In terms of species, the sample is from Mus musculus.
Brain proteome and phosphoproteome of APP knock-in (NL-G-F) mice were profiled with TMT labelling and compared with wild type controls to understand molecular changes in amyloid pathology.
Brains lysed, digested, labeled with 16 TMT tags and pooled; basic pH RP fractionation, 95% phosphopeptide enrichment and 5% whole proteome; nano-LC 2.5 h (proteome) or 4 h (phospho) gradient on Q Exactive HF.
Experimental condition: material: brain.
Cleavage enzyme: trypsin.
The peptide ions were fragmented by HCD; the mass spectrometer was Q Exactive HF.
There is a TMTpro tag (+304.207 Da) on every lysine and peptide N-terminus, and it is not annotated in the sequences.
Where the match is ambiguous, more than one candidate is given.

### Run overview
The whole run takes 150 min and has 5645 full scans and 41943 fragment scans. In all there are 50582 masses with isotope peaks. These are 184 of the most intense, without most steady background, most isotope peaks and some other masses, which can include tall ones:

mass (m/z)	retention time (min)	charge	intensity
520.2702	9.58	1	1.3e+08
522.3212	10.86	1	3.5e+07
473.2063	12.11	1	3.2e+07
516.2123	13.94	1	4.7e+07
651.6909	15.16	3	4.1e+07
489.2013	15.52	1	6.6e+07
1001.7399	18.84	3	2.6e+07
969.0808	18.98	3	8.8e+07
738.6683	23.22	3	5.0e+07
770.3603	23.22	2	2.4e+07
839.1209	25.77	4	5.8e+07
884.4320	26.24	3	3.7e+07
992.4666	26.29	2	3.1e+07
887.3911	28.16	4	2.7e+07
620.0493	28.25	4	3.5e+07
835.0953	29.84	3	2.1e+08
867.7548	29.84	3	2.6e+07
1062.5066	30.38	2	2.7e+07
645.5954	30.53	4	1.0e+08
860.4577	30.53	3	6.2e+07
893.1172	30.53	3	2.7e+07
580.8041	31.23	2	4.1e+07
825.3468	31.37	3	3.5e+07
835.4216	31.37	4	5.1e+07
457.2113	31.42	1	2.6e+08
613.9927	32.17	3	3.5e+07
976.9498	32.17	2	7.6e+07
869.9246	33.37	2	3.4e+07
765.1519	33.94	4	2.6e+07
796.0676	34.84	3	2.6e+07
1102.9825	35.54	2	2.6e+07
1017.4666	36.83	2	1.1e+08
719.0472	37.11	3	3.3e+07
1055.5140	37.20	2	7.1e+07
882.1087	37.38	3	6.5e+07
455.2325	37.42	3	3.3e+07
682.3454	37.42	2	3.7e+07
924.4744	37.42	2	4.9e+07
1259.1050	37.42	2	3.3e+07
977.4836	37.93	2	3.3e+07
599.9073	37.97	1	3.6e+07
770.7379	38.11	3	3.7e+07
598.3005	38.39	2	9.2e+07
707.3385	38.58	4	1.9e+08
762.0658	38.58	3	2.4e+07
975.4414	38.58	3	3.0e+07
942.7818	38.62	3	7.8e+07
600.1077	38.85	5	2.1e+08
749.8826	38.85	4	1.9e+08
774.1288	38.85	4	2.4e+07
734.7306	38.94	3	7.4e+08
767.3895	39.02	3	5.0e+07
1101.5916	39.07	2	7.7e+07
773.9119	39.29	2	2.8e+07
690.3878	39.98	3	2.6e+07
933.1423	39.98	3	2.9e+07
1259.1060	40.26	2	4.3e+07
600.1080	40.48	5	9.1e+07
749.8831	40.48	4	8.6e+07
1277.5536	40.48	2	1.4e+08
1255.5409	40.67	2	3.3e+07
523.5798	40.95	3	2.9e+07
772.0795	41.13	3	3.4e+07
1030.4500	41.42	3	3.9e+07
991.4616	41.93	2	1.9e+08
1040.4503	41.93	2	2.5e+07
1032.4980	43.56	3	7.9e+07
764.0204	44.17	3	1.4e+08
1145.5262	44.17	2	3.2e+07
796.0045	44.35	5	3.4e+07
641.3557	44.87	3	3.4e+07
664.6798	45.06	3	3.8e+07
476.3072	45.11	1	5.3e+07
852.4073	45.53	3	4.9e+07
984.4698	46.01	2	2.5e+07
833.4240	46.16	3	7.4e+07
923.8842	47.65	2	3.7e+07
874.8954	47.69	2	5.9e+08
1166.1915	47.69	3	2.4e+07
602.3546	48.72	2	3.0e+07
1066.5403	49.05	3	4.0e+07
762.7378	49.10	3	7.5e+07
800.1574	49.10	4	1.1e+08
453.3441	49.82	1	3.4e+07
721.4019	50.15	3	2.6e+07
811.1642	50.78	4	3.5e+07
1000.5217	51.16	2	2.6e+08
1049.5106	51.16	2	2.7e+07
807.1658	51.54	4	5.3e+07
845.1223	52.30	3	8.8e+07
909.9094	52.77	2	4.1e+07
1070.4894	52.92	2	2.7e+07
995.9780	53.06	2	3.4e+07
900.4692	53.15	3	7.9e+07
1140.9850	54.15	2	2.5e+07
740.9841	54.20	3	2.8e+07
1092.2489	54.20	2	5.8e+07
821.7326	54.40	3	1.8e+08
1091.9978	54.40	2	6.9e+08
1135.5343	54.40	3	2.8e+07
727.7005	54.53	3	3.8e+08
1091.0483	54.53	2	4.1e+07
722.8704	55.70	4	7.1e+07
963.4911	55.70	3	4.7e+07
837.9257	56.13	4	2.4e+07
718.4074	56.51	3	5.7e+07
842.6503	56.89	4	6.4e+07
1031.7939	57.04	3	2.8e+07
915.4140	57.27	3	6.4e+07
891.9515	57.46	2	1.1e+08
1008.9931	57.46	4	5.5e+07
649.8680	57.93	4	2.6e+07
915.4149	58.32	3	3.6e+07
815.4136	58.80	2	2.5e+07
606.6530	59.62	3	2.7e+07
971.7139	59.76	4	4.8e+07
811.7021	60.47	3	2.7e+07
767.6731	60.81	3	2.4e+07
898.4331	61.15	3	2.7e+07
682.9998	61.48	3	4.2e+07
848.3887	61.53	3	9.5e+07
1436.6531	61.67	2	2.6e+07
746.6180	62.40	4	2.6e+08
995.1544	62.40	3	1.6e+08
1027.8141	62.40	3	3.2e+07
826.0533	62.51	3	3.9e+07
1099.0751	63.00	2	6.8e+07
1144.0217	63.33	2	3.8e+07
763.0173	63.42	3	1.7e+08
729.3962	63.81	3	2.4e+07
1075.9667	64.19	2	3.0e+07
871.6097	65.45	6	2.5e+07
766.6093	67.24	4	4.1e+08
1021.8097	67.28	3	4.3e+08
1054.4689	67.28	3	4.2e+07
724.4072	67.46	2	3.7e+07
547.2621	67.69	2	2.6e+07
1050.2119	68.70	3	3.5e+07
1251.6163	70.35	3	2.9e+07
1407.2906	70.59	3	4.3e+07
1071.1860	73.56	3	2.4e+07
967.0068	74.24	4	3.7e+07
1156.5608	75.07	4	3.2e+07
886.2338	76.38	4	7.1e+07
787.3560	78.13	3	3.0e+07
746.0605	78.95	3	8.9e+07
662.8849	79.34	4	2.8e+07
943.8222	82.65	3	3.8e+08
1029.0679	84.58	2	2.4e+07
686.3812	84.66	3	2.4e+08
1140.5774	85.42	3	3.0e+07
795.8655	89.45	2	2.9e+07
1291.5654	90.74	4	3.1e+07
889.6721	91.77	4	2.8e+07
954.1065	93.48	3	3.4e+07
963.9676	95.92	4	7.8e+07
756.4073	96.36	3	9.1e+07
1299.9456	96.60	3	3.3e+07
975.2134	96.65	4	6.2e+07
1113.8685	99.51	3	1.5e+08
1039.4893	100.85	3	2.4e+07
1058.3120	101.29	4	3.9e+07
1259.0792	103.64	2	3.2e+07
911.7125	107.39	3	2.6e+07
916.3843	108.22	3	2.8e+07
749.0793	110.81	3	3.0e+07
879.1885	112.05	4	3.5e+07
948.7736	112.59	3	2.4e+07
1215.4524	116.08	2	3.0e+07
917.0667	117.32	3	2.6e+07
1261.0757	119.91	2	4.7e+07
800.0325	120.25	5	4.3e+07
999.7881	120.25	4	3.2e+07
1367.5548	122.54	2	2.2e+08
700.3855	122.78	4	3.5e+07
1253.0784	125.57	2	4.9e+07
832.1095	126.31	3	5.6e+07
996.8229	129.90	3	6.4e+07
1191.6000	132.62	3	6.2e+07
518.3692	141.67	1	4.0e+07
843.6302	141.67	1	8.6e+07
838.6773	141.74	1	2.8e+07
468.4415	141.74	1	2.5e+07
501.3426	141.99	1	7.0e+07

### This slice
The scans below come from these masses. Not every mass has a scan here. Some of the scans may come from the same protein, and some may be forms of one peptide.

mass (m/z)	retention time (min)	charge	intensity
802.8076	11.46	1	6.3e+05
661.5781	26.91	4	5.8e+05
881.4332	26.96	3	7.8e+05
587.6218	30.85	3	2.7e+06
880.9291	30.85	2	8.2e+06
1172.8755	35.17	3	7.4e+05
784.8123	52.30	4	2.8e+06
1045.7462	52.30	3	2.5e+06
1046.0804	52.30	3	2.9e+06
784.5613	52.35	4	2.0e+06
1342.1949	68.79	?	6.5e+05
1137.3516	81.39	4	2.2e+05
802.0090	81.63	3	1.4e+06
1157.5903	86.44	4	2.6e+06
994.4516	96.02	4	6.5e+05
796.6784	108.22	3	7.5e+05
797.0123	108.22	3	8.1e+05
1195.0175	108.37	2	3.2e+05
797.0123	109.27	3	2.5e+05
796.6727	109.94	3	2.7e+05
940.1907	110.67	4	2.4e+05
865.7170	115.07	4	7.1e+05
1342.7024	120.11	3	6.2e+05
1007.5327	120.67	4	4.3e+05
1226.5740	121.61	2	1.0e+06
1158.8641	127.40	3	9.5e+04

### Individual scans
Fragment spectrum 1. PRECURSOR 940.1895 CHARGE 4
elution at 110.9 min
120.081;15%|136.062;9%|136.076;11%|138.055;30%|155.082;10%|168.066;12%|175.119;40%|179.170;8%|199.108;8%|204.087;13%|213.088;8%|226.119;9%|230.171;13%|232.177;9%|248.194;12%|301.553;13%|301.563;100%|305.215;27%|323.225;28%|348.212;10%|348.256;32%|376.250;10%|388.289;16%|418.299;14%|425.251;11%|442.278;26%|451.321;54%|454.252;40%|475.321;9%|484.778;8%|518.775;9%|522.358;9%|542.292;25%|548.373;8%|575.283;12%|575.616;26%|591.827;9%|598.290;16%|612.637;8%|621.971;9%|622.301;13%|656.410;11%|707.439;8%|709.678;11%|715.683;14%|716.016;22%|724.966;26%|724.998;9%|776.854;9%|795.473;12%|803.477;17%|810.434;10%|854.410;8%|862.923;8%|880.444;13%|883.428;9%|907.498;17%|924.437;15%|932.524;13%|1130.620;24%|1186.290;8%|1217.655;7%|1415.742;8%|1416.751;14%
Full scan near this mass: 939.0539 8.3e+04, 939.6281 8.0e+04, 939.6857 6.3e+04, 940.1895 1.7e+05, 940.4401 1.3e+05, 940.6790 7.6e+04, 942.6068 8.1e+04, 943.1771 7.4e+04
Annotation: 175.119 y1 +R; 442.278 y4 +PGL; 656.410 y6 +LT; 803.477 y7 +F; 932.524 y8 +E; 1130.620 y10 +PT; 1217.655 y11 +S; 1415.742 y13 +PT; 348.212 b3 2+ +FSR; 907.498 b5 +PD; 454.252 b5 2+; 518.775 b6 2+ +E; 575.283 b12 3+; 425.251 y4-NH3; 120.081 imm. F; 305.215 intact tag; 575.616 b12 3+ 13C; 1416.751 y13 13C
Peptide call: FSRPDESSQNRDS(ph)APTT(ph)PTSPTEFLTPGLR isolated at M+2
Match probability: 0.15
Runners-up: FSRPDES(ph)SQNRDSAPTT(ph)PTSPTEFLTPGLR isolated at M+2 (0.15); FSRPDESSQNRDSAPT(ph)T(ph)PTSPTEFLTPGLR isolated at M+2 (0.10); FSRPDESS(ph)QNRDSAPTT(ph)PTSPTEFLTPGLR isolated at M+2 (0.10); another sequence or form (0.50)
Localization is not certain.

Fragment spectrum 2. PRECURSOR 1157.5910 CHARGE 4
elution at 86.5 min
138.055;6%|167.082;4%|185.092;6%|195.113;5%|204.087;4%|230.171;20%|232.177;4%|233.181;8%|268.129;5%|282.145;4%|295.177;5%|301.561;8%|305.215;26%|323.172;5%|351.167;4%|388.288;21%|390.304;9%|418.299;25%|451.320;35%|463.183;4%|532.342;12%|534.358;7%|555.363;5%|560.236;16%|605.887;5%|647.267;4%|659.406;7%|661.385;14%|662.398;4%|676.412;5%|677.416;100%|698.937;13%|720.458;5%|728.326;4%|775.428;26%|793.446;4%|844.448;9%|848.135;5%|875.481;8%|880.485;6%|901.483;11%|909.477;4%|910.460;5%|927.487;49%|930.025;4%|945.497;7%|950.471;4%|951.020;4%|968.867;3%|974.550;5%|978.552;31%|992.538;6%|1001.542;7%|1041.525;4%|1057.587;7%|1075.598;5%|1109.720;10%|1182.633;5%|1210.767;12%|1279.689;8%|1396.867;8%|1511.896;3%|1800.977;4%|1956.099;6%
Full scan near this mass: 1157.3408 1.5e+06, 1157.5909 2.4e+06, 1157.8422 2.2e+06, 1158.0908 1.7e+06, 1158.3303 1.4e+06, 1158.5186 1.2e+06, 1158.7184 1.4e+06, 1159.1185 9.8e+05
Annotation: 451.320 y1 +K; 677.416 y3 +PE; 1109.720 y4 +K; 555.363 y4 2+; 1210.767 y5 +T; 605.887 y5 2+; 1396.867 y7 +SV; 698.937 y7 2+; 1511.896 y8 +D; 930.025 y11 2+ +PSY; 1956.099 y12 +P; 978.552 y12 2+; 418.299 b1 +L; 532.342 b2 +N; 661.385 b3 +E; 775.428 b4 +N; 659.406 y3-H2O; 844.448 b5-H2O; 945.497 b6-H3PO4; 950.471 b11-H2O 2+; 390.304 a1; 167.082 internal PS-H2O; 185.092 internal PS; 195.113 internal PP; 282.145 internal PPS; 463.183 internal PSYD; 534.358 internal KT; 560.236 internal PPSYD; 647.267 internal PPSYDS; 720.458 internal SVTK; 875.481 internal PEKTD; 974.550 internal PEKTDV; 305.215 intact tag
Peptide call: LNENST(ph)PEKTDVTPSTTS(ph)PPSYDSVTKPEK isolated at M+1
Match probability: 0.15
Runners-up: LNENST(ph)PEKT(ph)DVTPSTTSPPSYDSVTKPEK isolated at M+1 (0.15); LNENST(ph)PEKTDVT(ph)PSTTSPPSYDSVTKPEK isolated at M+1 (0.10); LNENS(ph)TPEKTDVTPSTTS(ph)PPSYDSVTKPEK isolated at M+1 (0.10); another sequence or form (0.50)
Localization is not certain.

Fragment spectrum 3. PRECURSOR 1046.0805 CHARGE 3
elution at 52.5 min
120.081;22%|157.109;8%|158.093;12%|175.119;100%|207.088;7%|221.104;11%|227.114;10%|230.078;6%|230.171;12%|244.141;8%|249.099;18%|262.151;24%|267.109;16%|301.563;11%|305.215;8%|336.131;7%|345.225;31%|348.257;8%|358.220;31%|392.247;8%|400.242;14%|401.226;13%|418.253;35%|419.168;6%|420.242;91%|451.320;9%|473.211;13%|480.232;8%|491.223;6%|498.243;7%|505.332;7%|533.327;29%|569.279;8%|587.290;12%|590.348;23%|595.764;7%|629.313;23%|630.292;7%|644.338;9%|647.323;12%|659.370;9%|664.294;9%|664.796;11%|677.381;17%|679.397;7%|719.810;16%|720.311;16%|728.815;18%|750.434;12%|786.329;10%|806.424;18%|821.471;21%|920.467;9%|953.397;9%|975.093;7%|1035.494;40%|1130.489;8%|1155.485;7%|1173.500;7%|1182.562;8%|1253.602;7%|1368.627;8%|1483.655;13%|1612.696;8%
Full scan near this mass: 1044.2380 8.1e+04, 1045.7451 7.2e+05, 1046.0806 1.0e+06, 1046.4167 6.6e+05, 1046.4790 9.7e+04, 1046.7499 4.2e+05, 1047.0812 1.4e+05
Annotation: 175.119 y1 +R; 418.253 y3 +SR; 647.323 y5 +ND; 420.242 b1 +D; 533.327 b2 +I; 590.348 b3 +G; 677.381 b4 +S; 806.424 b5 +E; 920.467 b6 +N; 1035.494 b7 +D; 1182.562 b8 +F; 1253.602 b9 +A; 1368.627 b10 +D; 1483.655 b11 +D; 1612.696 b12 +E; 157.109 y1-H2O; 158.093 y1-NH3; 400.242 y3-H2O; 401.226 y3-NH3; 629.313 y5-H2O; 630.292 y5-NH3; 659.370 b4-H2O; 392.247 a1; 505.332 a2; 230.078 internal ND; 244.141 internal SR; 249.099 internal EH-H2O; 267.109 internal EH; 473.211 internal NDSR; 120.081 imm. F; 305.215 intact tag
Peptide call: DIGSENDFADDEHS(ph)T(ph)FEDNDSRR isolated at M+1
Match probability: 0.98
Runners-up: none found

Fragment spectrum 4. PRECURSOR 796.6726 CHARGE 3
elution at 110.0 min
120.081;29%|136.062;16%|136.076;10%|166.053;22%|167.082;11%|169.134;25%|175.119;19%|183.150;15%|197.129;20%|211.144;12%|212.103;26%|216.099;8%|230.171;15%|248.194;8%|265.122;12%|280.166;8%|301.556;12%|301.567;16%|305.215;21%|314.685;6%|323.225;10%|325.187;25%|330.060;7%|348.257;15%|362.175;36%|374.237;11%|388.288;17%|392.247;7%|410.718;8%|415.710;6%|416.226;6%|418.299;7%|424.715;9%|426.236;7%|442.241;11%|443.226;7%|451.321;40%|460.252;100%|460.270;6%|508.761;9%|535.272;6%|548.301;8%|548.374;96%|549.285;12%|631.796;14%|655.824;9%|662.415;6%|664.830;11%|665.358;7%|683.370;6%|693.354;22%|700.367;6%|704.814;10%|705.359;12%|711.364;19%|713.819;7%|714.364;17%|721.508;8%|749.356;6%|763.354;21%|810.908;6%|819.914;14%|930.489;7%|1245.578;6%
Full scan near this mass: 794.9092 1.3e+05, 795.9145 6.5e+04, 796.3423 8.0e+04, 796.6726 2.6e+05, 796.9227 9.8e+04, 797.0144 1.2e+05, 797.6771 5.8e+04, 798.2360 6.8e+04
Annotation: 175.119 y1 +R; 460.252 y4 +PTS; 930.489 y8; 392.247 b1 +S; 442.241 y4-H2O; 443.226 y4-NH3; 1245.578 y11-H3PO4; 548.301 b3-H3PO4; 711.364 b4-H3PO4; 424.715 b5-H3PO4 2+; 136.076 imm. Y; 305.215 intact tag
Peptide call: SSS(ph)YHVS(ph)MDLLEDPTSR
Match probability: 0.50
Runners-up: SS(ph)SYHVS(ph)MDLLEDPTSR (0.35); another sequence or form (0.15)
Localization is not certain.

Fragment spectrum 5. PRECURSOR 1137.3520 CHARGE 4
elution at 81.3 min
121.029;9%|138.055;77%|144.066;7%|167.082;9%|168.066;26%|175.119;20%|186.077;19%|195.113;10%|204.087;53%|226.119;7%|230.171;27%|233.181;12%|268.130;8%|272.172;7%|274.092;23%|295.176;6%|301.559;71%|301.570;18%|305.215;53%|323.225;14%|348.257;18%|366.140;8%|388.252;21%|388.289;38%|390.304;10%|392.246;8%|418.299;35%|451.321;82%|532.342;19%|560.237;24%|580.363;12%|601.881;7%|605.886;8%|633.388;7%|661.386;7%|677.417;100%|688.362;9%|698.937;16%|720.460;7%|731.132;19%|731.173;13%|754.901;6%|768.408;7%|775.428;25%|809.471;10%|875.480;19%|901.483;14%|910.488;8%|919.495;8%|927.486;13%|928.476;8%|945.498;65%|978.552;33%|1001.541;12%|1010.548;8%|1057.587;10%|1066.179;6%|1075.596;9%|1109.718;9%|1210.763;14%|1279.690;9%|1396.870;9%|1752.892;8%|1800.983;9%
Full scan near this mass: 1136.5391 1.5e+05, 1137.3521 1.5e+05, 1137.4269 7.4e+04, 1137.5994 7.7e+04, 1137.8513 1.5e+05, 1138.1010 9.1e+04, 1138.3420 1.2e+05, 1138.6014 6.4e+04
Annotation: 451.321 y1 +K; 580.363 y2 +E; 677.417 y3 +P; 1109.718 y4 +K; 1210.763 y5 +T; 605.886 y5 2+; 1396.870 y7 +SV; 698.937 y7 2+; 978.552 y12 2+; 418.299 b1 +L; 532.342 b2 +N; 661.386 b3 +E; 775.428 b4 +N; 945.498 b6-H3PO4; 910.488 b11-H3PO4 2+; 1010.548 b13-H3PO4 2+; 390.304 a1; 633.388 a3; 560.237 internal PPSYD; 720.460 internal SVTK; 875.480 internal PEKTD; 305.215 intact tag
Peptide call: LNENST(ph)PEKTDVTPSTTSPPSYDSVTKPEK
Match probability: 0.50
Runners-up: LNENS(ph)TPEKTDVTPSTTSPPSYDSVTKPEK (0.30); another sequence or form (0.20)
Localization is not certain.

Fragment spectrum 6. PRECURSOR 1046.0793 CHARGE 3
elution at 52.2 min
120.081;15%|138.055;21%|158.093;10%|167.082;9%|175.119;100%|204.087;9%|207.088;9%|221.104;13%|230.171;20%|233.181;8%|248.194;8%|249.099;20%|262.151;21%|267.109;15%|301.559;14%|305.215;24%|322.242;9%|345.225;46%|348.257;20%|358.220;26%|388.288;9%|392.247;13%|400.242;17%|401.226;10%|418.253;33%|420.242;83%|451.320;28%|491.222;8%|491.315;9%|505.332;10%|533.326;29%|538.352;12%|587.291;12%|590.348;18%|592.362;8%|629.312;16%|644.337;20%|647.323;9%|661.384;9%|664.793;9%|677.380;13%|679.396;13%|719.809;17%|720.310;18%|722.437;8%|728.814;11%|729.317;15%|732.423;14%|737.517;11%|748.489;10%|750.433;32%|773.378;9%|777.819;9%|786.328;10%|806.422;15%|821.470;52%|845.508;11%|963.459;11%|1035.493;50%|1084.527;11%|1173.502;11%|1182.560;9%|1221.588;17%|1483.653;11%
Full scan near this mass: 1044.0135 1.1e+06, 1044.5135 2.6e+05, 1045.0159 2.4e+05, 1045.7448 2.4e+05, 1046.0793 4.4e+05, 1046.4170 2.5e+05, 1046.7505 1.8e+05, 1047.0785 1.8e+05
Annotation: 175.119 y1 +R; 418.253 y3 +SR; 647.323 y5 +ND; 420.242 b1 +D; 533.326 b2 +I; 590.348 b3 +G; 677.380 b4 +S; 806.422 b5 +E; 1035.493 b7 +ND; 1182.560 b8 +F; 1483.653 b11 +ADD; 158.093 y1-NH3; 400.242 y3-H2O; 401.226 y3-NH3; 629.312 y5-H2O; 392.247 a1; 505.332 a2; 120.081 imm. F; 305.215 intact tag
Peptide call: DIGSENDFADDEHS(ph)T(ph)FEDNDSRR isolated at M+1
Match probability: 0.90
Runners-up: DIGSENDFADDEHS(ph)TFEDNDS(ph)RR isolated at M+1 (0.05)
Localization is not certain.

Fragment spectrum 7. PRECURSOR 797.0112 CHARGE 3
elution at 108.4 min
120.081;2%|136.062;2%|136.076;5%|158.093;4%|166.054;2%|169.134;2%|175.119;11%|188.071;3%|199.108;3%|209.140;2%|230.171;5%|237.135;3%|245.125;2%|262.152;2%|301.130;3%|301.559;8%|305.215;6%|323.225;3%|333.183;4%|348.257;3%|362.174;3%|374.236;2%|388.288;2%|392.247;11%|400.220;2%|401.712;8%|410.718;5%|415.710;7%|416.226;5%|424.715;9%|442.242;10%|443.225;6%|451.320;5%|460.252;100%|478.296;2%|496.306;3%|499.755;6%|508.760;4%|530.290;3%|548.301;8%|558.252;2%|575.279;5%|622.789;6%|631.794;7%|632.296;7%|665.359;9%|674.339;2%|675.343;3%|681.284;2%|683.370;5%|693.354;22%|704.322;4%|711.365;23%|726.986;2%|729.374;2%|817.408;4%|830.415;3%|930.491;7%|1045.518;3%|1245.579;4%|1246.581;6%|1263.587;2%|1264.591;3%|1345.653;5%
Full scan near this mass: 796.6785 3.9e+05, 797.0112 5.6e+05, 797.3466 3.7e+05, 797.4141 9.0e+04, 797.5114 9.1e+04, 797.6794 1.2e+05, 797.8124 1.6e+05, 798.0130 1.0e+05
Annotation: 175.119 y1 +R; 262.152 y2 +S; 460.252 y4 +PT; 575.279 y5 +D; 704.322 y6 +E; 817.408 y7 +L; 930.491 y8 +L; 1045.518 y9 +D; 392.247 b1 +S; 158.093 y1-NH3; 245.125 y2-NH3; 442.242 y4-H2O; 443.225 y4-NH3; 558.252 y5-NH3; 1245.579 y11-H3PO4; 548.301 b3-H3PO4; 711.365 b4-H3PO4; 424.715 b5-H3PO4 2+; 199.108 internal PT; 209.140 internal HV-CO; 237.135 internal HV; 301.130 internal YH; 136.076 imm. Y; 305.215 intact tag; 1246.581 y11-H3PO4 13C
Peptide call: SSS(ph)YHVS(ph)MDLLEDPTSR isolated at M+1
Match probability: 0.60
Runners-up: SS(ph)SYHVS(ph)MDLLEDPTSR isolated at M+1 (0.35); S(ph)SSYHVS(ph)MDLLEDPTSR isolated at M+1 (0.05)
Localization is not certain.

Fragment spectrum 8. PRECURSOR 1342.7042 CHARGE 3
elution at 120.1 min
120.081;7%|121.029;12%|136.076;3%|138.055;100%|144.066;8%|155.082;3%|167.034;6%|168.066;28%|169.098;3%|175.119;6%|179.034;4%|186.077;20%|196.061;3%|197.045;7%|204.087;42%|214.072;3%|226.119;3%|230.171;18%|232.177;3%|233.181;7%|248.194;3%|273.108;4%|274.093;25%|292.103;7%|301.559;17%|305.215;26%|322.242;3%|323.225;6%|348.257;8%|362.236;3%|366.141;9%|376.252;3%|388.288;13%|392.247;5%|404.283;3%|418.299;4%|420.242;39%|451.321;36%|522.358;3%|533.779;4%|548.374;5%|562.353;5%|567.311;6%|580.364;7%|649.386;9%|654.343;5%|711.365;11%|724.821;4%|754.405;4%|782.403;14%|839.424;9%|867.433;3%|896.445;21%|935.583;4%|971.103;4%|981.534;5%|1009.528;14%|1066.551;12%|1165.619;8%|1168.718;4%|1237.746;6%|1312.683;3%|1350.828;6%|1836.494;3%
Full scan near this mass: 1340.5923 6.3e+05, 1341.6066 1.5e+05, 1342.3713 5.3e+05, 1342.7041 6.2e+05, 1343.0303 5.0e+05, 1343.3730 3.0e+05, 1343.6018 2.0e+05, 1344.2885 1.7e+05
Annotation: 451.321 y1 +K; 580.364 y2 +E; 420.242 b1 +D; 567.311 b2 +F; 654.343 b3 +S; 711.365 b4 +G; 782.403 b5 +A; 839.424 b6 +G; 896.445 b7 +G; 1009.528 b8 +I; 1066.551 b9 +G; 1165.619 b10 +V; 1312.683 b11 +F; 562.353 y2-H2O; 649.386 y3-H3PO4; 1168.718 y5-H3PO4; 981.534 y8-NH3 2+; 392.247 a1; 754.405 a5; 120.081 imm. F; 305.215 intact tag
Peptide call: DFSGAGGIGVFSESSSVASKLS(ph)SKS(ph)EK isolated at M+1
Match probability: 0.15
Runners-up: DFSGAGGIGVFS(ph)ESSSVASKLSSKS(ph)EK isolated at M+1 (0.15); DFSGAGGIGVFSES(ph)SSVASKLSSKS(ph)EK isolated at M+1 (0.10); DFSGAGGIGVFSESSS(ph)VASKLSSKS(ph)EK isolated at M+1 (0.10); another sequence or form (0.50)
Localization is not certain.

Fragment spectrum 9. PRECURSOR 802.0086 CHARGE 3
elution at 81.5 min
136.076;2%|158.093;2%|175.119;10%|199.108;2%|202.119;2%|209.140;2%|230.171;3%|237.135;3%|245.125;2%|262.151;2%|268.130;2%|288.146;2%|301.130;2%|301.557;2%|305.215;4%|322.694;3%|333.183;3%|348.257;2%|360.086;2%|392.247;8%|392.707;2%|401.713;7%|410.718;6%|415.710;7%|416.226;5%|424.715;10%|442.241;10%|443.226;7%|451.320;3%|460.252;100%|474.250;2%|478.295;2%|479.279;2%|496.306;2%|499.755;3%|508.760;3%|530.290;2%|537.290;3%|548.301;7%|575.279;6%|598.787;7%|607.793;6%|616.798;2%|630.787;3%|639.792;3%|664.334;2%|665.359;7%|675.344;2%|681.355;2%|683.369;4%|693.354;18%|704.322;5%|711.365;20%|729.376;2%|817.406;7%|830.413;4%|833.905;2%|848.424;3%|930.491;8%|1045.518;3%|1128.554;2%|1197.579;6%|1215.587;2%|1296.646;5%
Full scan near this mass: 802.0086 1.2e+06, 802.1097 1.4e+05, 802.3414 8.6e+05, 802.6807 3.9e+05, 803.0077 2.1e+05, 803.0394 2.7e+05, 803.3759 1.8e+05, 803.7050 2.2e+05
Annotation: 175.119 y1 +R; 262.151 y2 +S; 460.252 y4 +PT; 575.279 y5 +D; 288.146 y5 2+; 704.322 y6 +E; 817.406 y7 +L; 930.491 y8 +L; 1045.518 y9 +D; 392.247 b1 +S; 479.279 b2 +S; 158.093 y1-NH3; 245.125 y2-NH3; 442.241 y4-H2O; 443.226 y4-NH3; 1128.554 y10-CH4SO; 548.301 b3-H3PO4; 711.365 b4-H3PO4; 848.424 b5-H3PO4; 424.715 b5-H3PO4 2+; 474.250 b6-H3PO4 2+; 199.108 internal PT; 209.140 internal HV-CO; 237.135 internal HV; 301.130 internal YH; 136.076 imm. Y; 305.215 intact tag
Peptide call: SSS(ph)YHVS(ph)M(ox)DLLEDPTSR
Match probability: 0.95
Runners-up: none found

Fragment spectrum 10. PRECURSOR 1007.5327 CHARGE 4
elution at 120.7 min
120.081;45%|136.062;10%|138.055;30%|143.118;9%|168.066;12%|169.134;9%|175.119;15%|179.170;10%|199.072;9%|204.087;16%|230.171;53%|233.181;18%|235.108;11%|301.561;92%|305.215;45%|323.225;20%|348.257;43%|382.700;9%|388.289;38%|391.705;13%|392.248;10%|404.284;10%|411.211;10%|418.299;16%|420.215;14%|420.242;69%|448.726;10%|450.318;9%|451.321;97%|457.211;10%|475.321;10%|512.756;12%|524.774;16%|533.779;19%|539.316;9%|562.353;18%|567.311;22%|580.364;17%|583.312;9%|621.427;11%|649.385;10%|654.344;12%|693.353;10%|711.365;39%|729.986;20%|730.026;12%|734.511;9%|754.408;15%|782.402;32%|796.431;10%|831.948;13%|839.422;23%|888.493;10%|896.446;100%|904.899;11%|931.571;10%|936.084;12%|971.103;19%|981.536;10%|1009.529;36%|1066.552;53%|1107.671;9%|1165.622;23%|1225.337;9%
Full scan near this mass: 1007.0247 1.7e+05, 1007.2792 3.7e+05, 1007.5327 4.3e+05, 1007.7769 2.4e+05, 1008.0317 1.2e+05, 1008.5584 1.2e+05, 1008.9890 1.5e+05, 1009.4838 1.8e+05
Annotation: 451.321 y1 +K; 580.364 y2 +E; 420.242 b1 +D; 567.311 b2 +F; 654.344 b3 +S; 711.365 b4 +G; 782.402 b5 +A; 839.422 b6 +G; 896.446 b7 +G; 1009.529 b8 +I; 1066.552 b9 +G; 1165.622 b10 +V; 562.353 y2-H2O; 649.385 y3-H3PO4; 981.536 y8-NH3 2+; 693.353 b4-H2O; 392.248 a1; 539.316 a2; 754.408 a5; 235.108 internal FS; 120.081 imm. F; 305.215 intact tag
Peptide call: DFSGAGGIGVFSESSSVASKLS(ph)SKS(ph)EK isolated at M+2
Match probability: 0.10
Runners-up: DFSGAGGIGVFSESSS(ph)VASKLSSKS(ph)EK isolated at M+2 (0.10); DFSGAGGIGVFSES(ph)SSVASKLSSKS(ph)EK isolated at M+2 (0.10); DFSGAGGIGVFS(ph)ESSSVASKLSSKS(ph)EK isolated at M+2 (0.10); another sequence or form (0.60)
Localization is not certain.

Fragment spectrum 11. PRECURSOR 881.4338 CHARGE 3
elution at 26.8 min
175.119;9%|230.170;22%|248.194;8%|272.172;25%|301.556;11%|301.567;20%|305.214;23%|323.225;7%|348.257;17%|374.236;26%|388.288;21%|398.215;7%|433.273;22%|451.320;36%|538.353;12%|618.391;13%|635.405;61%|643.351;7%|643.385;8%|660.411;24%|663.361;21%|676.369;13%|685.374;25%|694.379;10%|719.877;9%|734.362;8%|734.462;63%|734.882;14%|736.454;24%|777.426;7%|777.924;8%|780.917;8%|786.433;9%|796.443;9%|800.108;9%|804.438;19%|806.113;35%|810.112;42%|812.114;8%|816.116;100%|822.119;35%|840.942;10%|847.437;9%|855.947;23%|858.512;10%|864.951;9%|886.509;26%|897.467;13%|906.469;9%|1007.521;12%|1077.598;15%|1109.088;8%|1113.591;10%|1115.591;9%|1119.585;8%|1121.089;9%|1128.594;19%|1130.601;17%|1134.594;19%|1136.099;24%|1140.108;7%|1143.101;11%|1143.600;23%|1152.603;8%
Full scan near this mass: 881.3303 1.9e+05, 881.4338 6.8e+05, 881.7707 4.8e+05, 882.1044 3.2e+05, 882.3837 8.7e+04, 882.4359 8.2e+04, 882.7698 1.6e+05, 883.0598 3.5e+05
Annotation: 451.320 y1 +K; 538.353 y2 +S; 635.405 y3 +P; 736.454 y4 +T; 433.273 b1 +Q; 660.411 b3 +AR; 886.509 b5 +PE; 643.385 b3-NH3; 643.351 b9-H3PO4 2+; 858.512 a5; 305.214 intact tag
Peptide call: QARPESS(ph)SRGGS(ph)LETPSK
Match probability: 0.20
Runners-up: QARPES(ph)SSRGGS(ph)LETPSK (0.20); QARPESSS(ph)RGGS(ph)LETPSK (0.20); QARPESS(ph)SRGGSLET(ph)PSK (0.05); another sequence or form (0.35)
Localization is not certain.

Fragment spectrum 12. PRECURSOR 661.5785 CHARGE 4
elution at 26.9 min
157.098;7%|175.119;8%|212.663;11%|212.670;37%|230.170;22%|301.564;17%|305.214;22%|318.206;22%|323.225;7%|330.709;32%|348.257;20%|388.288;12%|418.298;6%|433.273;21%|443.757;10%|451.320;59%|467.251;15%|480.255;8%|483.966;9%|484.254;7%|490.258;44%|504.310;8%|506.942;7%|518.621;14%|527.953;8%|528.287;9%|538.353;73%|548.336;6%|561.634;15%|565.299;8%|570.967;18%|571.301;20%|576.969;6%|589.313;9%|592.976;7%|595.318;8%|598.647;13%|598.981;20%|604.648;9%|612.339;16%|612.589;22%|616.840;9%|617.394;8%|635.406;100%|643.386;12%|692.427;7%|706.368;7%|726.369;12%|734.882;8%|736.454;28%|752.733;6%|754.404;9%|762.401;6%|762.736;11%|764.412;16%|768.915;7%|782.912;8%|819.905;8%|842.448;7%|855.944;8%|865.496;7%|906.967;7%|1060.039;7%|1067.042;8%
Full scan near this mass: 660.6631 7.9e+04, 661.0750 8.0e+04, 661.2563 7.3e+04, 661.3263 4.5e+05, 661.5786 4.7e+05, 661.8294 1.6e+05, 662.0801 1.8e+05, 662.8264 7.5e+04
Annotation: 451.320 y1 +K; 538.353 y2 +S; 635.406 y3 +P; 318.206 y3 2+; 736.454 y4 +T; 865.496 y5 +E; 433.273 b1 +Q; 504.310 b2 +A; 330.709 b3 2+ +R; 443.757 b5 2+ +PE; 617.394 y3-H2O; 643.386 b3-NH3; 565.299 b8-H3PO4 2+; 305.214 intact tag
Peptide call: QARPESSS(ph)RGGS(ph)LETPSK isolated at M+1
Match probability: 0.40
Runners-up: QARPESS(ph)SRGGS(ph)LETPSK isolated at M+1 (0.20); QARPES(ph)SSRGGS(ph)LETPSK isolated at M+1 (0.20); another sequence or form (0.20)
Localization is not certain.

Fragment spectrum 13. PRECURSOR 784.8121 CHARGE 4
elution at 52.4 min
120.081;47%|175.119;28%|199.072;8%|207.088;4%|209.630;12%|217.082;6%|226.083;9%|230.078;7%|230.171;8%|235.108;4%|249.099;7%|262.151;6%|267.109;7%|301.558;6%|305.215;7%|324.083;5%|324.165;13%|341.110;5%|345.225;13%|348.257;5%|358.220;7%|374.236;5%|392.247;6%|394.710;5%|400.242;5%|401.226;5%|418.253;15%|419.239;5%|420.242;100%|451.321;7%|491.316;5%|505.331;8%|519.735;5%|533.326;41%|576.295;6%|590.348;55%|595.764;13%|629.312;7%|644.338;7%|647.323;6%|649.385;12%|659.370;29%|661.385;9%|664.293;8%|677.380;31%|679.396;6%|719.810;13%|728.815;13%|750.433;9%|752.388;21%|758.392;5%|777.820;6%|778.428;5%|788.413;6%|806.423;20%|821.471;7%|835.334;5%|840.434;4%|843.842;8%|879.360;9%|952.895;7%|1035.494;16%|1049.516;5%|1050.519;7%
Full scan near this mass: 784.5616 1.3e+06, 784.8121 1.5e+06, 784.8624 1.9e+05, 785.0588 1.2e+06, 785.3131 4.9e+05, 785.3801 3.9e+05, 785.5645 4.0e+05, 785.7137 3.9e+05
Annotation: 175.119 y1 +R; 418.253 y3 +SR; 209.630 y3 2+; 647.323 y5 +ND; 324.165 y5 2+; 519.735 y8 2+ +FED; 420.242 b1 +D; 533.326 b2 +I; 590.348 b3 +G; 677.380 b4 +S; 806.423 b5 +E; 1035.494 b7 +ND; 400.242 y3-H2O; 401.226 y3-NH3; 629.312 y5-H2O; 659.370 b4-H2O; 788.413 b5-H2O; 392.247 a1; 505.331 a2; 649.385 a4; 778.428 a5; 199.072 internal SE-H2O; 217.082 internal SE; 230.078 internal ND; 249.099 internal EH-H2O; 267.109 internal EH; 120.081 imm. F; 305.215 intact tag
Peptide call: DIGSENDFADDEHS(ph)T(ph)FEDNDSRR isolated at M+1
Match probability: 0.90
Runners-up: none found

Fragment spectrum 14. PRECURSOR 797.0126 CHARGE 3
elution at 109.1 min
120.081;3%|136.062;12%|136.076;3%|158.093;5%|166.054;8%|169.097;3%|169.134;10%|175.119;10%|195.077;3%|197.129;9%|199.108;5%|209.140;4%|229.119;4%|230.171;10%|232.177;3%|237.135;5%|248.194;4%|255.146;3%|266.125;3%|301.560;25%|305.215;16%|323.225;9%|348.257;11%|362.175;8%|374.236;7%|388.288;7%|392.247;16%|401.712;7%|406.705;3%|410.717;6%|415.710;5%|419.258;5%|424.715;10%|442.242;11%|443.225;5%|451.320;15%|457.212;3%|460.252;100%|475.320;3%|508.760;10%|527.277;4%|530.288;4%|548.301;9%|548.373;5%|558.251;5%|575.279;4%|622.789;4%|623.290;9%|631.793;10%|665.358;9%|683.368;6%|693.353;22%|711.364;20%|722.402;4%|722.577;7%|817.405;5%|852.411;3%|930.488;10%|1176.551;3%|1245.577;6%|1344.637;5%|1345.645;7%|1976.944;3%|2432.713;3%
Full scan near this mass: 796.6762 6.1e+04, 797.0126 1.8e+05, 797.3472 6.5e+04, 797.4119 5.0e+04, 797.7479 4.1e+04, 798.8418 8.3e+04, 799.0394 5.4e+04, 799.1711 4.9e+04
Annotation: 175.119 y1 +R; 460.252 y4 +PTS; 575.279 y5 +D; 817.405 y7 +LE; 930.488 y8 +L; 1176.551 y10 +MD; 392.247 b1 +S; 158.093 y1-NH3; 442.242 y4-H2O; 443.225 y4-NH3; 558.251 y5-NH3; 1245.577 y11-H3PO4; 623.290 y11-H3PO4 2+; 1344.637 y12-H3PO4; 548.301 b3-H3PO4; 711.364 b4-H3PO4; 424.715 b5-H3PO4 2+; 199.108 internal PT; 209.140 internal HV-CO; 229.119 internal DL; 237.135 internal HV; 136.076 imm. Y; 305.215 intact tag; 1345.645 y12-H3PO4 13C
Peptide call: SSS(ph)YHVS(ph)MDLLEDPTSR isolated at M+1
Match probability: 0.65
Runners-up: SS(ph)SYHVS(ph)MDLLEDPTSR isolated at M+1 (0.25); S(ph)SSYHVS(ph)MDLLEDPTSR isolated at M+1 (0.05)
Localization is not certain.

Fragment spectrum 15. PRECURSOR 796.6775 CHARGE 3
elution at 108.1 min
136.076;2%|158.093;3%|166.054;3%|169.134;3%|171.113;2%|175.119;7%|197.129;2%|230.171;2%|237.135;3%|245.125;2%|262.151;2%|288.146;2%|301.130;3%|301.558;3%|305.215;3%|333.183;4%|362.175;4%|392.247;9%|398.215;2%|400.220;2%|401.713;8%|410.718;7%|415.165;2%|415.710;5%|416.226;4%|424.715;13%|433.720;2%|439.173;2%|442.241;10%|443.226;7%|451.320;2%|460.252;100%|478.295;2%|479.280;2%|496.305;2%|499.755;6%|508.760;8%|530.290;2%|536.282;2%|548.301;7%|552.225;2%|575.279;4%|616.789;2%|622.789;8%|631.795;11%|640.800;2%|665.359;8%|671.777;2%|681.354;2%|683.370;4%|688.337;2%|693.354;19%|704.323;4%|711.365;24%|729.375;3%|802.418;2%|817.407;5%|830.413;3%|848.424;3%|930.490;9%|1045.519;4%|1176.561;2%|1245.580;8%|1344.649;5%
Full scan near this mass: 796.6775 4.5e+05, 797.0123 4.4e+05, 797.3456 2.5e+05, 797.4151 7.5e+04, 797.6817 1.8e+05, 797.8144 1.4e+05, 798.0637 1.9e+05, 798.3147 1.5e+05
Compared with scan 9, the neutral mass is about 15.99 Da lighter. Recurring here: that scan's y2, y4, y5, y5 2+, y6, y7, y8 and y9.
Annotation: 175.119 y1 +R; 262.151 y2 +S; 460.252 y4 +PT; 575.279 y5 +D; 288.146 y5 2+; 704.323 y6 +E; 817.407 y7 +L; 930.490 y8 +L; 1045.519 y9 +D; 1176.561 y10 +M; 392.247 b1 +S; 479.280 b2 +S; 158.093 y1-NH3; 245.125 y2-NH3; 442.241 y4-H2O; 443.226 y4-NH3; 1245.580 y11-H3PO4; 1344.649 y12-H3PO4; 548.301 b3-H3PO4; 711.365 b4-H3PO4; 848.424 b5-H3PO4; 424.715 b5-H3PO4 2+; 237.135 internal HV; 301.130 internal YH; 136.076 imm. Y; 305.215 intact tag
Peptide call: SSS(ph)YHVS(ph)MDLLEDPTSR
Match probability: 0.95
Runners-up: none found

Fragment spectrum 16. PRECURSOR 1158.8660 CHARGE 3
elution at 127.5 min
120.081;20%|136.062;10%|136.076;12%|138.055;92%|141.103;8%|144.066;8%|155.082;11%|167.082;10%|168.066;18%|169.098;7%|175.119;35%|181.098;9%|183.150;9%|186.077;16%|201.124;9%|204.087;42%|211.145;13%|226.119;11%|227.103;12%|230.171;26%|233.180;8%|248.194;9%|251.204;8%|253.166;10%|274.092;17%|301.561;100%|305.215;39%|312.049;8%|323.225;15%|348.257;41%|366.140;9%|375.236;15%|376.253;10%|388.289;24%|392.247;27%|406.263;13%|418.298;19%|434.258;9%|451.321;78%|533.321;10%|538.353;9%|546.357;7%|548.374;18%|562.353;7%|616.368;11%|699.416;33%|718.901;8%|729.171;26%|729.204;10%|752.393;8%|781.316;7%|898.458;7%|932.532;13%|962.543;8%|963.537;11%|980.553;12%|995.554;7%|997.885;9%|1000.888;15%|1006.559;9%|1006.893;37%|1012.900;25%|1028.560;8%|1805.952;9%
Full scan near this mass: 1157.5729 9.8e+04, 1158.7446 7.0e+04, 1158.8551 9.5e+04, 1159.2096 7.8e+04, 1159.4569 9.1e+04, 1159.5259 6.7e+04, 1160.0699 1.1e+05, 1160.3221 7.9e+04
Annotation: none
Peptide call: unassigned

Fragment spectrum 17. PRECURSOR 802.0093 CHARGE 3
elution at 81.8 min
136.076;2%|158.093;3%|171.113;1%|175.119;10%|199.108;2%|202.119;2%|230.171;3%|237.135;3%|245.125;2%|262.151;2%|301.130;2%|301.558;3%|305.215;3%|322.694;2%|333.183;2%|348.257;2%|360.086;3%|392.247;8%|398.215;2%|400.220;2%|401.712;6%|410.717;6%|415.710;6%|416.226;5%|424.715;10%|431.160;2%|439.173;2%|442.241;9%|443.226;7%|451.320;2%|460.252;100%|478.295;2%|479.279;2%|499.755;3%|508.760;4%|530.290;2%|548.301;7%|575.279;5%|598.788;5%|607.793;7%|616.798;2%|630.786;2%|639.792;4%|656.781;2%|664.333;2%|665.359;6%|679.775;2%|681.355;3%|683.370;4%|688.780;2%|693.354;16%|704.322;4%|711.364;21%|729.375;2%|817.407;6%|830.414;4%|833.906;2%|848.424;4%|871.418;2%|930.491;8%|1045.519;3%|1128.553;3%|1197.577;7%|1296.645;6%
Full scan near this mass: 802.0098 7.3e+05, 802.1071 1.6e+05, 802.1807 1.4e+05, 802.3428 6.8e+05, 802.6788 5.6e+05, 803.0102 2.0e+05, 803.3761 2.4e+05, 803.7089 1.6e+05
Same precursor as scan 9 and at about the same time. The peaks in common include that scan's y1, y2, y4, y5, y6, y7, y8 and y9.
Annotation: 175.119 y1 +R; 262.151 y2 +S; 460.252 y4 +PT; 575.279 y5 +D; 704.322 y6 +E; 817.407 y7 +L; 930.491 y8 +L; 1045.519 y9 +D; 392.247 b1 +S; 479.279 b2 +S; 158.093 y1-NH3; 245.125 y2-NH3; 442.241 y4-H2O; 443.226 y4-NH3; 1128.553 y10-CH4SO; 548.301 b3-H3PO4; 711.364 b4-H3PO4; 848.424 b5-H3PO4; 424.715 b5-H3PO4 2+; 688.780 b9-H3PO4 2+; 171.113 internal PT-CO; 199.108 internal PT; 237.135 internal HV; 301.130 internal YH; 136.076 imm. Y; 305.215 intact tag
Peptide call: SSS(ph)YHVS(ph)M(ox)DLLEDPTSR
Match probability: 0.95
Runners-up: none found

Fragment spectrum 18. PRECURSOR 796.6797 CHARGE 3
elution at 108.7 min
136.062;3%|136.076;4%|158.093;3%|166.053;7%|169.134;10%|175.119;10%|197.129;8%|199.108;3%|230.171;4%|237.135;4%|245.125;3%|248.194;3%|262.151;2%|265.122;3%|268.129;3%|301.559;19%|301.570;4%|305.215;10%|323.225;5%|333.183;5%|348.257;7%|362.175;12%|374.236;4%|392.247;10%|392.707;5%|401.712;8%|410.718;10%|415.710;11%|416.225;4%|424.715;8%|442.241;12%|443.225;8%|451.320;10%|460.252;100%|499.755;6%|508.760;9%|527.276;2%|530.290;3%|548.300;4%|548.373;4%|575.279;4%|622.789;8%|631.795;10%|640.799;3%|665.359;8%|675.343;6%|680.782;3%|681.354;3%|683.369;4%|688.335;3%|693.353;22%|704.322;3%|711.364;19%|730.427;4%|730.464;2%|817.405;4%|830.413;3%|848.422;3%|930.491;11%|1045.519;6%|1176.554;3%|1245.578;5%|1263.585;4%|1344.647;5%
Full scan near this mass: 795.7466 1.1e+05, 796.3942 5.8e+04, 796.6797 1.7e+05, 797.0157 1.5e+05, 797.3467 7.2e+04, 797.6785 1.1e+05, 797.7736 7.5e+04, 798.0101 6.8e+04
The same precursor as scan 15. The peaks in common include that scan's y2, y4, y5, y6, y7, y8, y9 and y10.
Annotation: 175.119 y1 +R; 262.151 y2 +S; 460.252 y4 +PT; 575.279 y5 +D; 704.322 y6 +E; 817.405 y7 +L; 930.491 y8 +L; 1045.519 y9 +D; 1176.554 y10 +M; 392.247 b1 +S; 158.093 y1-NH3; 245.125 y2-NH3; 442.241 y4-H2O; 443.225 y4-NH3; 1245.578 y11-H3PO4; 1344.647 y12-H3PO4; 548.300 b3-H3PO4; 711.364 b4-H3PO4; 848.422 b5-H3PO4; 424.715 b5-H3PO4 2+; 680.782 b9-H3PO4 2+; 199.108 internal PT; 237.135 internal HV; 136.076 imm. Y; 305.215 intact tag
Peptide call: SSS(ph)YHVS(ph)MDLLEDPTSR
Match probability: 0.60
Runners-up: SS(ph)SYHVS(ph)MDLLEDPTSR (0.35); S(ph)SSYHVS(ph)MDLLEDPTSR (0.05)
Localization is not certain.

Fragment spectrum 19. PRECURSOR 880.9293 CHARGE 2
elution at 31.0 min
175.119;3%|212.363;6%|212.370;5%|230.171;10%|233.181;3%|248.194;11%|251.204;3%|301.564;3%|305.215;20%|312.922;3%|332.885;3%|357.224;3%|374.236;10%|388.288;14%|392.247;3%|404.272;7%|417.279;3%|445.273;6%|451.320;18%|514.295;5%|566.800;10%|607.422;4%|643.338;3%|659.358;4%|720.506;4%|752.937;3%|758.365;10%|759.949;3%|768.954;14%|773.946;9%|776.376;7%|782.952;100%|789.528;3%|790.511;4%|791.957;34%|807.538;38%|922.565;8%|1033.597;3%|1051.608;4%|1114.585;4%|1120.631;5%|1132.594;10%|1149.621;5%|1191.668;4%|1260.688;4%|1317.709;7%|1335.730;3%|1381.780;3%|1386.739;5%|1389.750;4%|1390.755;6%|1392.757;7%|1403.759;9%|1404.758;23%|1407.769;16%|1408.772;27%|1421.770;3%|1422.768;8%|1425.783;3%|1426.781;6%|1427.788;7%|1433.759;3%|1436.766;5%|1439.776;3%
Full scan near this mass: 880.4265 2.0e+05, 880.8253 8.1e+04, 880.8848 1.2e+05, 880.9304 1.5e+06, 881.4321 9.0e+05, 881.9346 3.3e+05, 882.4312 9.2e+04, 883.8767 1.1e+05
Annotation: 451.320 y1 +K; 607.422 y2 +R; 720.506 y3 +I; 807.538 y4 +S; 404.272 y4 2+; 922.565 y5 +D; 1051.608 y6 +E; 789.528 y4-H2O; 790.511 y4-NH3; 1033.597 y6-H2O; 1120.631 y7-H3PO4; 1191.668 y8-H3PO4; 445.273 b2-H3PO4; 305.215 intact tag
Peptide call: S(ph)AS(ph)EDSIRK
Match probability: 0.99
Runners-up: none found

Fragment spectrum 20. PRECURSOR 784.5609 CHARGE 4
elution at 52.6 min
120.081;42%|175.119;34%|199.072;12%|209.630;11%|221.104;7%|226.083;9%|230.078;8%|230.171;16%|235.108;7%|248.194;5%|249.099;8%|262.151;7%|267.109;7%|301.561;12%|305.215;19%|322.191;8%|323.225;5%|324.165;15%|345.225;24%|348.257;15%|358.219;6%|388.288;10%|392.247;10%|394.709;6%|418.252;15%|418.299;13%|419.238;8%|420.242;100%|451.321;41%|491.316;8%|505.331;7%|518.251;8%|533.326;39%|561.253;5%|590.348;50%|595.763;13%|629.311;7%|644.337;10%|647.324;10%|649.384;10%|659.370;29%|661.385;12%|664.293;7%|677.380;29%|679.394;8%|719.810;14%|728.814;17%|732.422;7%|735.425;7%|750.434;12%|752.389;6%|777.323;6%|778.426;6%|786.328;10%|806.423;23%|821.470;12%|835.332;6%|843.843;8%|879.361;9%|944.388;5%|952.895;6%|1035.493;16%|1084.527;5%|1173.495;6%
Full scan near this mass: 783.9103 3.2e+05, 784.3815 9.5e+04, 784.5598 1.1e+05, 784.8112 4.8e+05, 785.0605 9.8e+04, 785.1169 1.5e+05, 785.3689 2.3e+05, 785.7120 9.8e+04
Annotation: 175.119 y1 +R; 418.252 y3 +SR; 209.630 y3 2+; 647.324 y5 +ND; 324.165 y5 2+; 420.242 b1 +D; 533.326 b2 +I; 590.348 b3 +G; 677.380 b4 +S; 806.423 b5 +E; 1035.493 b7 +ND; 629.311 y5-H2O; 561.253 y9-H3PO4 2+; 659.370 b4-H2O; 392.247 a1; 505.331 a2; 649.384 a4; 778.426 a5; 230.078 internal ND; 249.099 internal EH-H2O; 267.109 internal EH; 120.081 imm. F; 305.215 intact tag
Peptide call: DIGSENDFADDEHS(ph)T(ph)FEDNDSRR
Match probability: 0.99
Runners-up: none found

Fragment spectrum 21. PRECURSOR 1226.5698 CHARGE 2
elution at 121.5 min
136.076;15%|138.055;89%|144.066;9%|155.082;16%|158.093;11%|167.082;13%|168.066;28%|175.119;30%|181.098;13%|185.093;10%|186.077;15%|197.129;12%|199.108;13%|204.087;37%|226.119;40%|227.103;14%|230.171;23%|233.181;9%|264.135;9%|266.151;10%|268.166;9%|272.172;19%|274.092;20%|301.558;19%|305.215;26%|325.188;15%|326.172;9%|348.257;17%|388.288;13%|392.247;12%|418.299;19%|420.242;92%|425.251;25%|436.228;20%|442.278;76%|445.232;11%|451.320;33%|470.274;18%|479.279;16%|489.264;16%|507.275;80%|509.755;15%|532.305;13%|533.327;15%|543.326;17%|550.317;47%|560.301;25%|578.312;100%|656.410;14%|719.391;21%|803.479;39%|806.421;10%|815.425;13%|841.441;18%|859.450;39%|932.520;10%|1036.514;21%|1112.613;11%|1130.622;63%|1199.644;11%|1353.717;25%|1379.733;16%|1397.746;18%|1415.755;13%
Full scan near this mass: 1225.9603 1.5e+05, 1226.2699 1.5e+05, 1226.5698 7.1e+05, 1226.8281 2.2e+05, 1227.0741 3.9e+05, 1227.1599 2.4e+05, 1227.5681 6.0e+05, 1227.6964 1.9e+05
Annotation: 175.119 y1 +R; 442.278 y4 +PGL; 543.326 y5 +T; 656.410 y6 +L; 803.479 y7 +F; 932.520 y8 +E; 1130.622 y10 +PT; 420.242 b1 +D; 507.275 b2 +S; 578.312 b3 +A; 158.093 y1-NH3; 425.251 y4-NH3; 1112.613 y10-H2O; 1199.644 y11-H3PO4; 1397.746 y13-H3PO4; 489.264 b2-H2O; 560.301 b3-H2O; 859.450 b6-H3PO4; 392.247 a1; 479.279 a2; 550.317 a3; 155.082 internal PG; 181.098 internal PT-H2O; 199.108 internal PT; 268.166 internal PGL; 305.215 intact tag
Peptide call: DSAPTT(ph)PTS(ph)PTEFLTPGLR
Match probability: 0.75
Runners-up: DSAPT(ph)TPTS(ph)PTEFLTPGLR (0.20)
Localization is not certain.

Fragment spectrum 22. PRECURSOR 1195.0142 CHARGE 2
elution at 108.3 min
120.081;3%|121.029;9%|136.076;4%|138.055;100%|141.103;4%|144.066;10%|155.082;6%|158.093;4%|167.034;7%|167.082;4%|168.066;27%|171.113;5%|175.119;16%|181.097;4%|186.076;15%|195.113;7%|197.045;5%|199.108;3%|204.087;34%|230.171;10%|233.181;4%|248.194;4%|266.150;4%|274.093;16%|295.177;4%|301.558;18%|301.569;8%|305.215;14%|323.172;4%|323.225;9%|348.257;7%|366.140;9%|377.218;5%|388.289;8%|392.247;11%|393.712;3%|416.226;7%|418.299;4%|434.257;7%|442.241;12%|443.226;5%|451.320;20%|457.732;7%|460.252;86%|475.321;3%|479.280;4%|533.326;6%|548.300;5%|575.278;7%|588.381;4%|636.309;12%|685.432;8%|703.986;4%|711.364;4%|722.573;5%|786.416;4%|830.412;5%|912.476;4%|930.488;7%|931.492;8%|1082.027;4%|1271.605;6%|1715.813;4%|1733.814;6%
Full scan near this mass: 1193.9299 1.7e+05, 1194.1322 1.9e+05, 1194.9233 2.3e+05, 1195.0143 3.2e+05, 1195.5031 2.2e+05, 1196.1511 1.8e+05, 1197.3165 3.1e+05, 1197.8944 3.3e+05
Annotation: 175.119 y1 +R; 460.252 y4 +PTS; 575.278 y5 +D; 930.488 y8 +LLE; 392.247 b1 +S; 479.280 b2 +S; 158.093 y1-NH3; 442.241 y4-H2O; 443.226 y4-NH3; 912.476 y8-H2O; 548.300 b3-H3PO4; 711.364 b4-H3PO4; 136.076 imm. Y; 305.215 intact tag; 931.492 y8 13C
Peptide call: SSS(ph)YHVS(ph)MDLLEDPTSR isolated at M+1
Match probability: 0.85
Runners-up: another sequence or form (0.15)

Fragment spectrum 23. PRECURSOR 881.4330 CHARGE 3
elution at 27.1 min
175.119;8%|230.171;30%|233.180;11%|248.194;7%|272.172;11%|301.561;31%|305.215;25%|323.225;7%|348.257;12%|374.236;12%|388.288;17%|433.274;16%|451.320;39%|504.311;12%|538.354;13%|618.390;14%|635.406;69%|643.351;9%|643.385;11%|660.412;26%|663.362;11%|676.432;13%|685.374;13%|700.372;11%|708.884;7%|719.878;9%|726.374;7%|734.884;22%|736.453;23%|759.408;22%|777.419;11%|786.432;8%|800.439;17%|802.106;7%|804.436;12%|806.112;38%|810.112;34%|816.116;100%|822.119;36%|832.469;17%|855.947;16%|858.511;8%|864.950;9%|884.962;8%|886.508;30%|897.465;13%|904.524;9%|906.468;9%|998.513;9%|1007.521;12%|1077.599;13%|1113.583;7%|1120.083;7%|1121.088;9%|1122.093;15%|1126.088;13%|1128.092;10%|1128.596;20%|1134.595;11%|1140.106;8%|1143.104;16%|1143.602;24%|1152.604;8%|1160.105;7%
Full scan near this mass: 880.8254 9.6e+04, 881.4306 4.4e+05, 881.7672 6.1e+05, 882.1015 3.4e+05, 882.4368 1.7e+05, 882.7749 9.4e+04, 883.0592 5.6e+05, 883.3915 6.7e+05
Annotation: 451.320 y1 +K; 538.354 y2 +S; 635.406 y3 +P; 736.453 y4 +T; 433.274 b1 +Q; 504.311 b2 +A; 660.412 b3 +R; 886.508 b5 +PE; 643.385 b3-NH3; 643.351 b9-H3PO4 2+; 700.372 b11-H3PO4 2+; 858.511 a5; 305.215 intact tag
Peptide call: QARPESS(ph)SRGGS(ph)LETPSK
Match probability: 0.20
Runners-up: QARPESS(ph)SRGGSLET(ph)PSK (0.15); QARPES(ph)SSRGGS(ph)LETPSK (0.15); QARPES(ph)SSRGGSLET(ph)PSK (0.15); another sequence or form (0.35)
Localization is not certain.

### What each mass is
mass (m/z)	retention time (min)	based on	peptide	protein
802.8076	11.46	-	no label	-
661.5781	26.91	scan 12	QARPESSS(ph)RGGS(ph)LETPSK isolated at M+1 (only a guess)	Ildr2, if the peptide is right
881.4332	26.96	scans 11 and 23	QARPESS(ph)SRGGS(ph)LETPSK (only a guess)	Ildr2, if the peptide is right
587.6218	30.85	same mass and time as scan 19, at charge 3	S(ph)AS(ph)EDSIRK	Scn2a
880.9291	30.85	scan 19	S(ph)AS(ph)EDSIRK	Scn2a
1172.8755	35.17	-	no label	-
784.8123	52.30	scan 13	DIGSENDFADDEHS(ph)T(ph)FEDNDSRR isolated at M+1	Scn2a
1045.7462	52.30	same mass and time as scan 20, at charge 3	DIGSENDFADDEHS(ph)T(ph)FEDNDSRR	Scn2a
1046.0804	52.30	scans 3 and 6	DIGSENDFADDEHS(ph)T(ph)FEDNDSRR isolated at M+1	Scn2a
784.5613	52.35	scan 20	DIGSENDFADDEHS(ph)T(ph)FEDNDSRR	Scn2a
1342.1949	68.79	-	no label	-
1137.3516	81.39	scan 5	LNENST(ph)PEKTDVTPSTTSPPSYDSVTKPEK (uncertain)	Scn2a, if the peptide is right
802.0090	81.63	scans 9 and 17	SSS(ph)YHVS(ph)M(ox)DLLEDPTSR	Scn2a
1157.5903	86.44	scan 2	LNENST(ph)PEKTDVTPSTTS(ph)PPSYDSVTKPEK isolated at M+1 (only a guess)	Scn2a, if the peptide is right
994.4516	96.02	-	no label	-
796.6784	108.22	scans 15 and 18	SSS(ph)YHVS(ph)MDLLEDPTSR	Scn2a
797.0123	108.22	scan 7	SSS(ph)YHVS(ph)MDLLEDPTSR isolated at M+1 (site uncertain)	Scn2a
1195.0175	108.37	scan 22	SSS(ph)YHVS(ph)MDLLEDPTSR isolated at M+1	Scn2a
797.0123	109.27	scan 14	SSS(ph)YHVS(ph)MDLLEDPTSR isolated at M+1 (site uncertain)	Scn2a
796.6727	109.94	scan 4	SSS(ph)YHVS(ph)MDLLEDPTSR (site uncertain)	Scn2a
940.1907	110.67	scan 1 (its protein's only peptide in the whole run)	FSRPDESSQNRDS(ph)APTT(ph)PTSPTEFLTPGLR isolated at M+2 (only a guess)	Sacs, if the peptide is right (rests on one peptide)
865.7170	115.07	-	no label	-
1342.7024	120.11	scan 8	DFSGAGGIGVFSESSSVASKLS(ph)SKS(ph)EK isolated at M+1 (only a guess)	Scn2a, if the peptide is right
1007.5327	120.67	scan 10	DFSGAGGIGVFSESSSVASKLS(ph)SKS(ph)EK isolated at M+2 (only a guess)	Scn2a, if the peptide is right
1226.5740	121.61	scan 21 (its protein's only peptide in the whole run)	DSAPTT(ph)PTS(ph)PTEFLTPGLR (site uncertain)	Sacs (rests on one peptide)
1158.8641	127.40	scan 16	no label	-

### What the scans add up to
- Scans 3, 4, 6, 7, 9, 13, 14, 15, 17, 18, 19, 20 and 22: 3 peptides of Sodium channel protein type 2 subunit alpha (Scn2a, B1AWN6). These scans cover residues 526-534, 586-608 and 686-702 of its 2006 residues. Scans 2, 5, 8 and 10 may belong here too.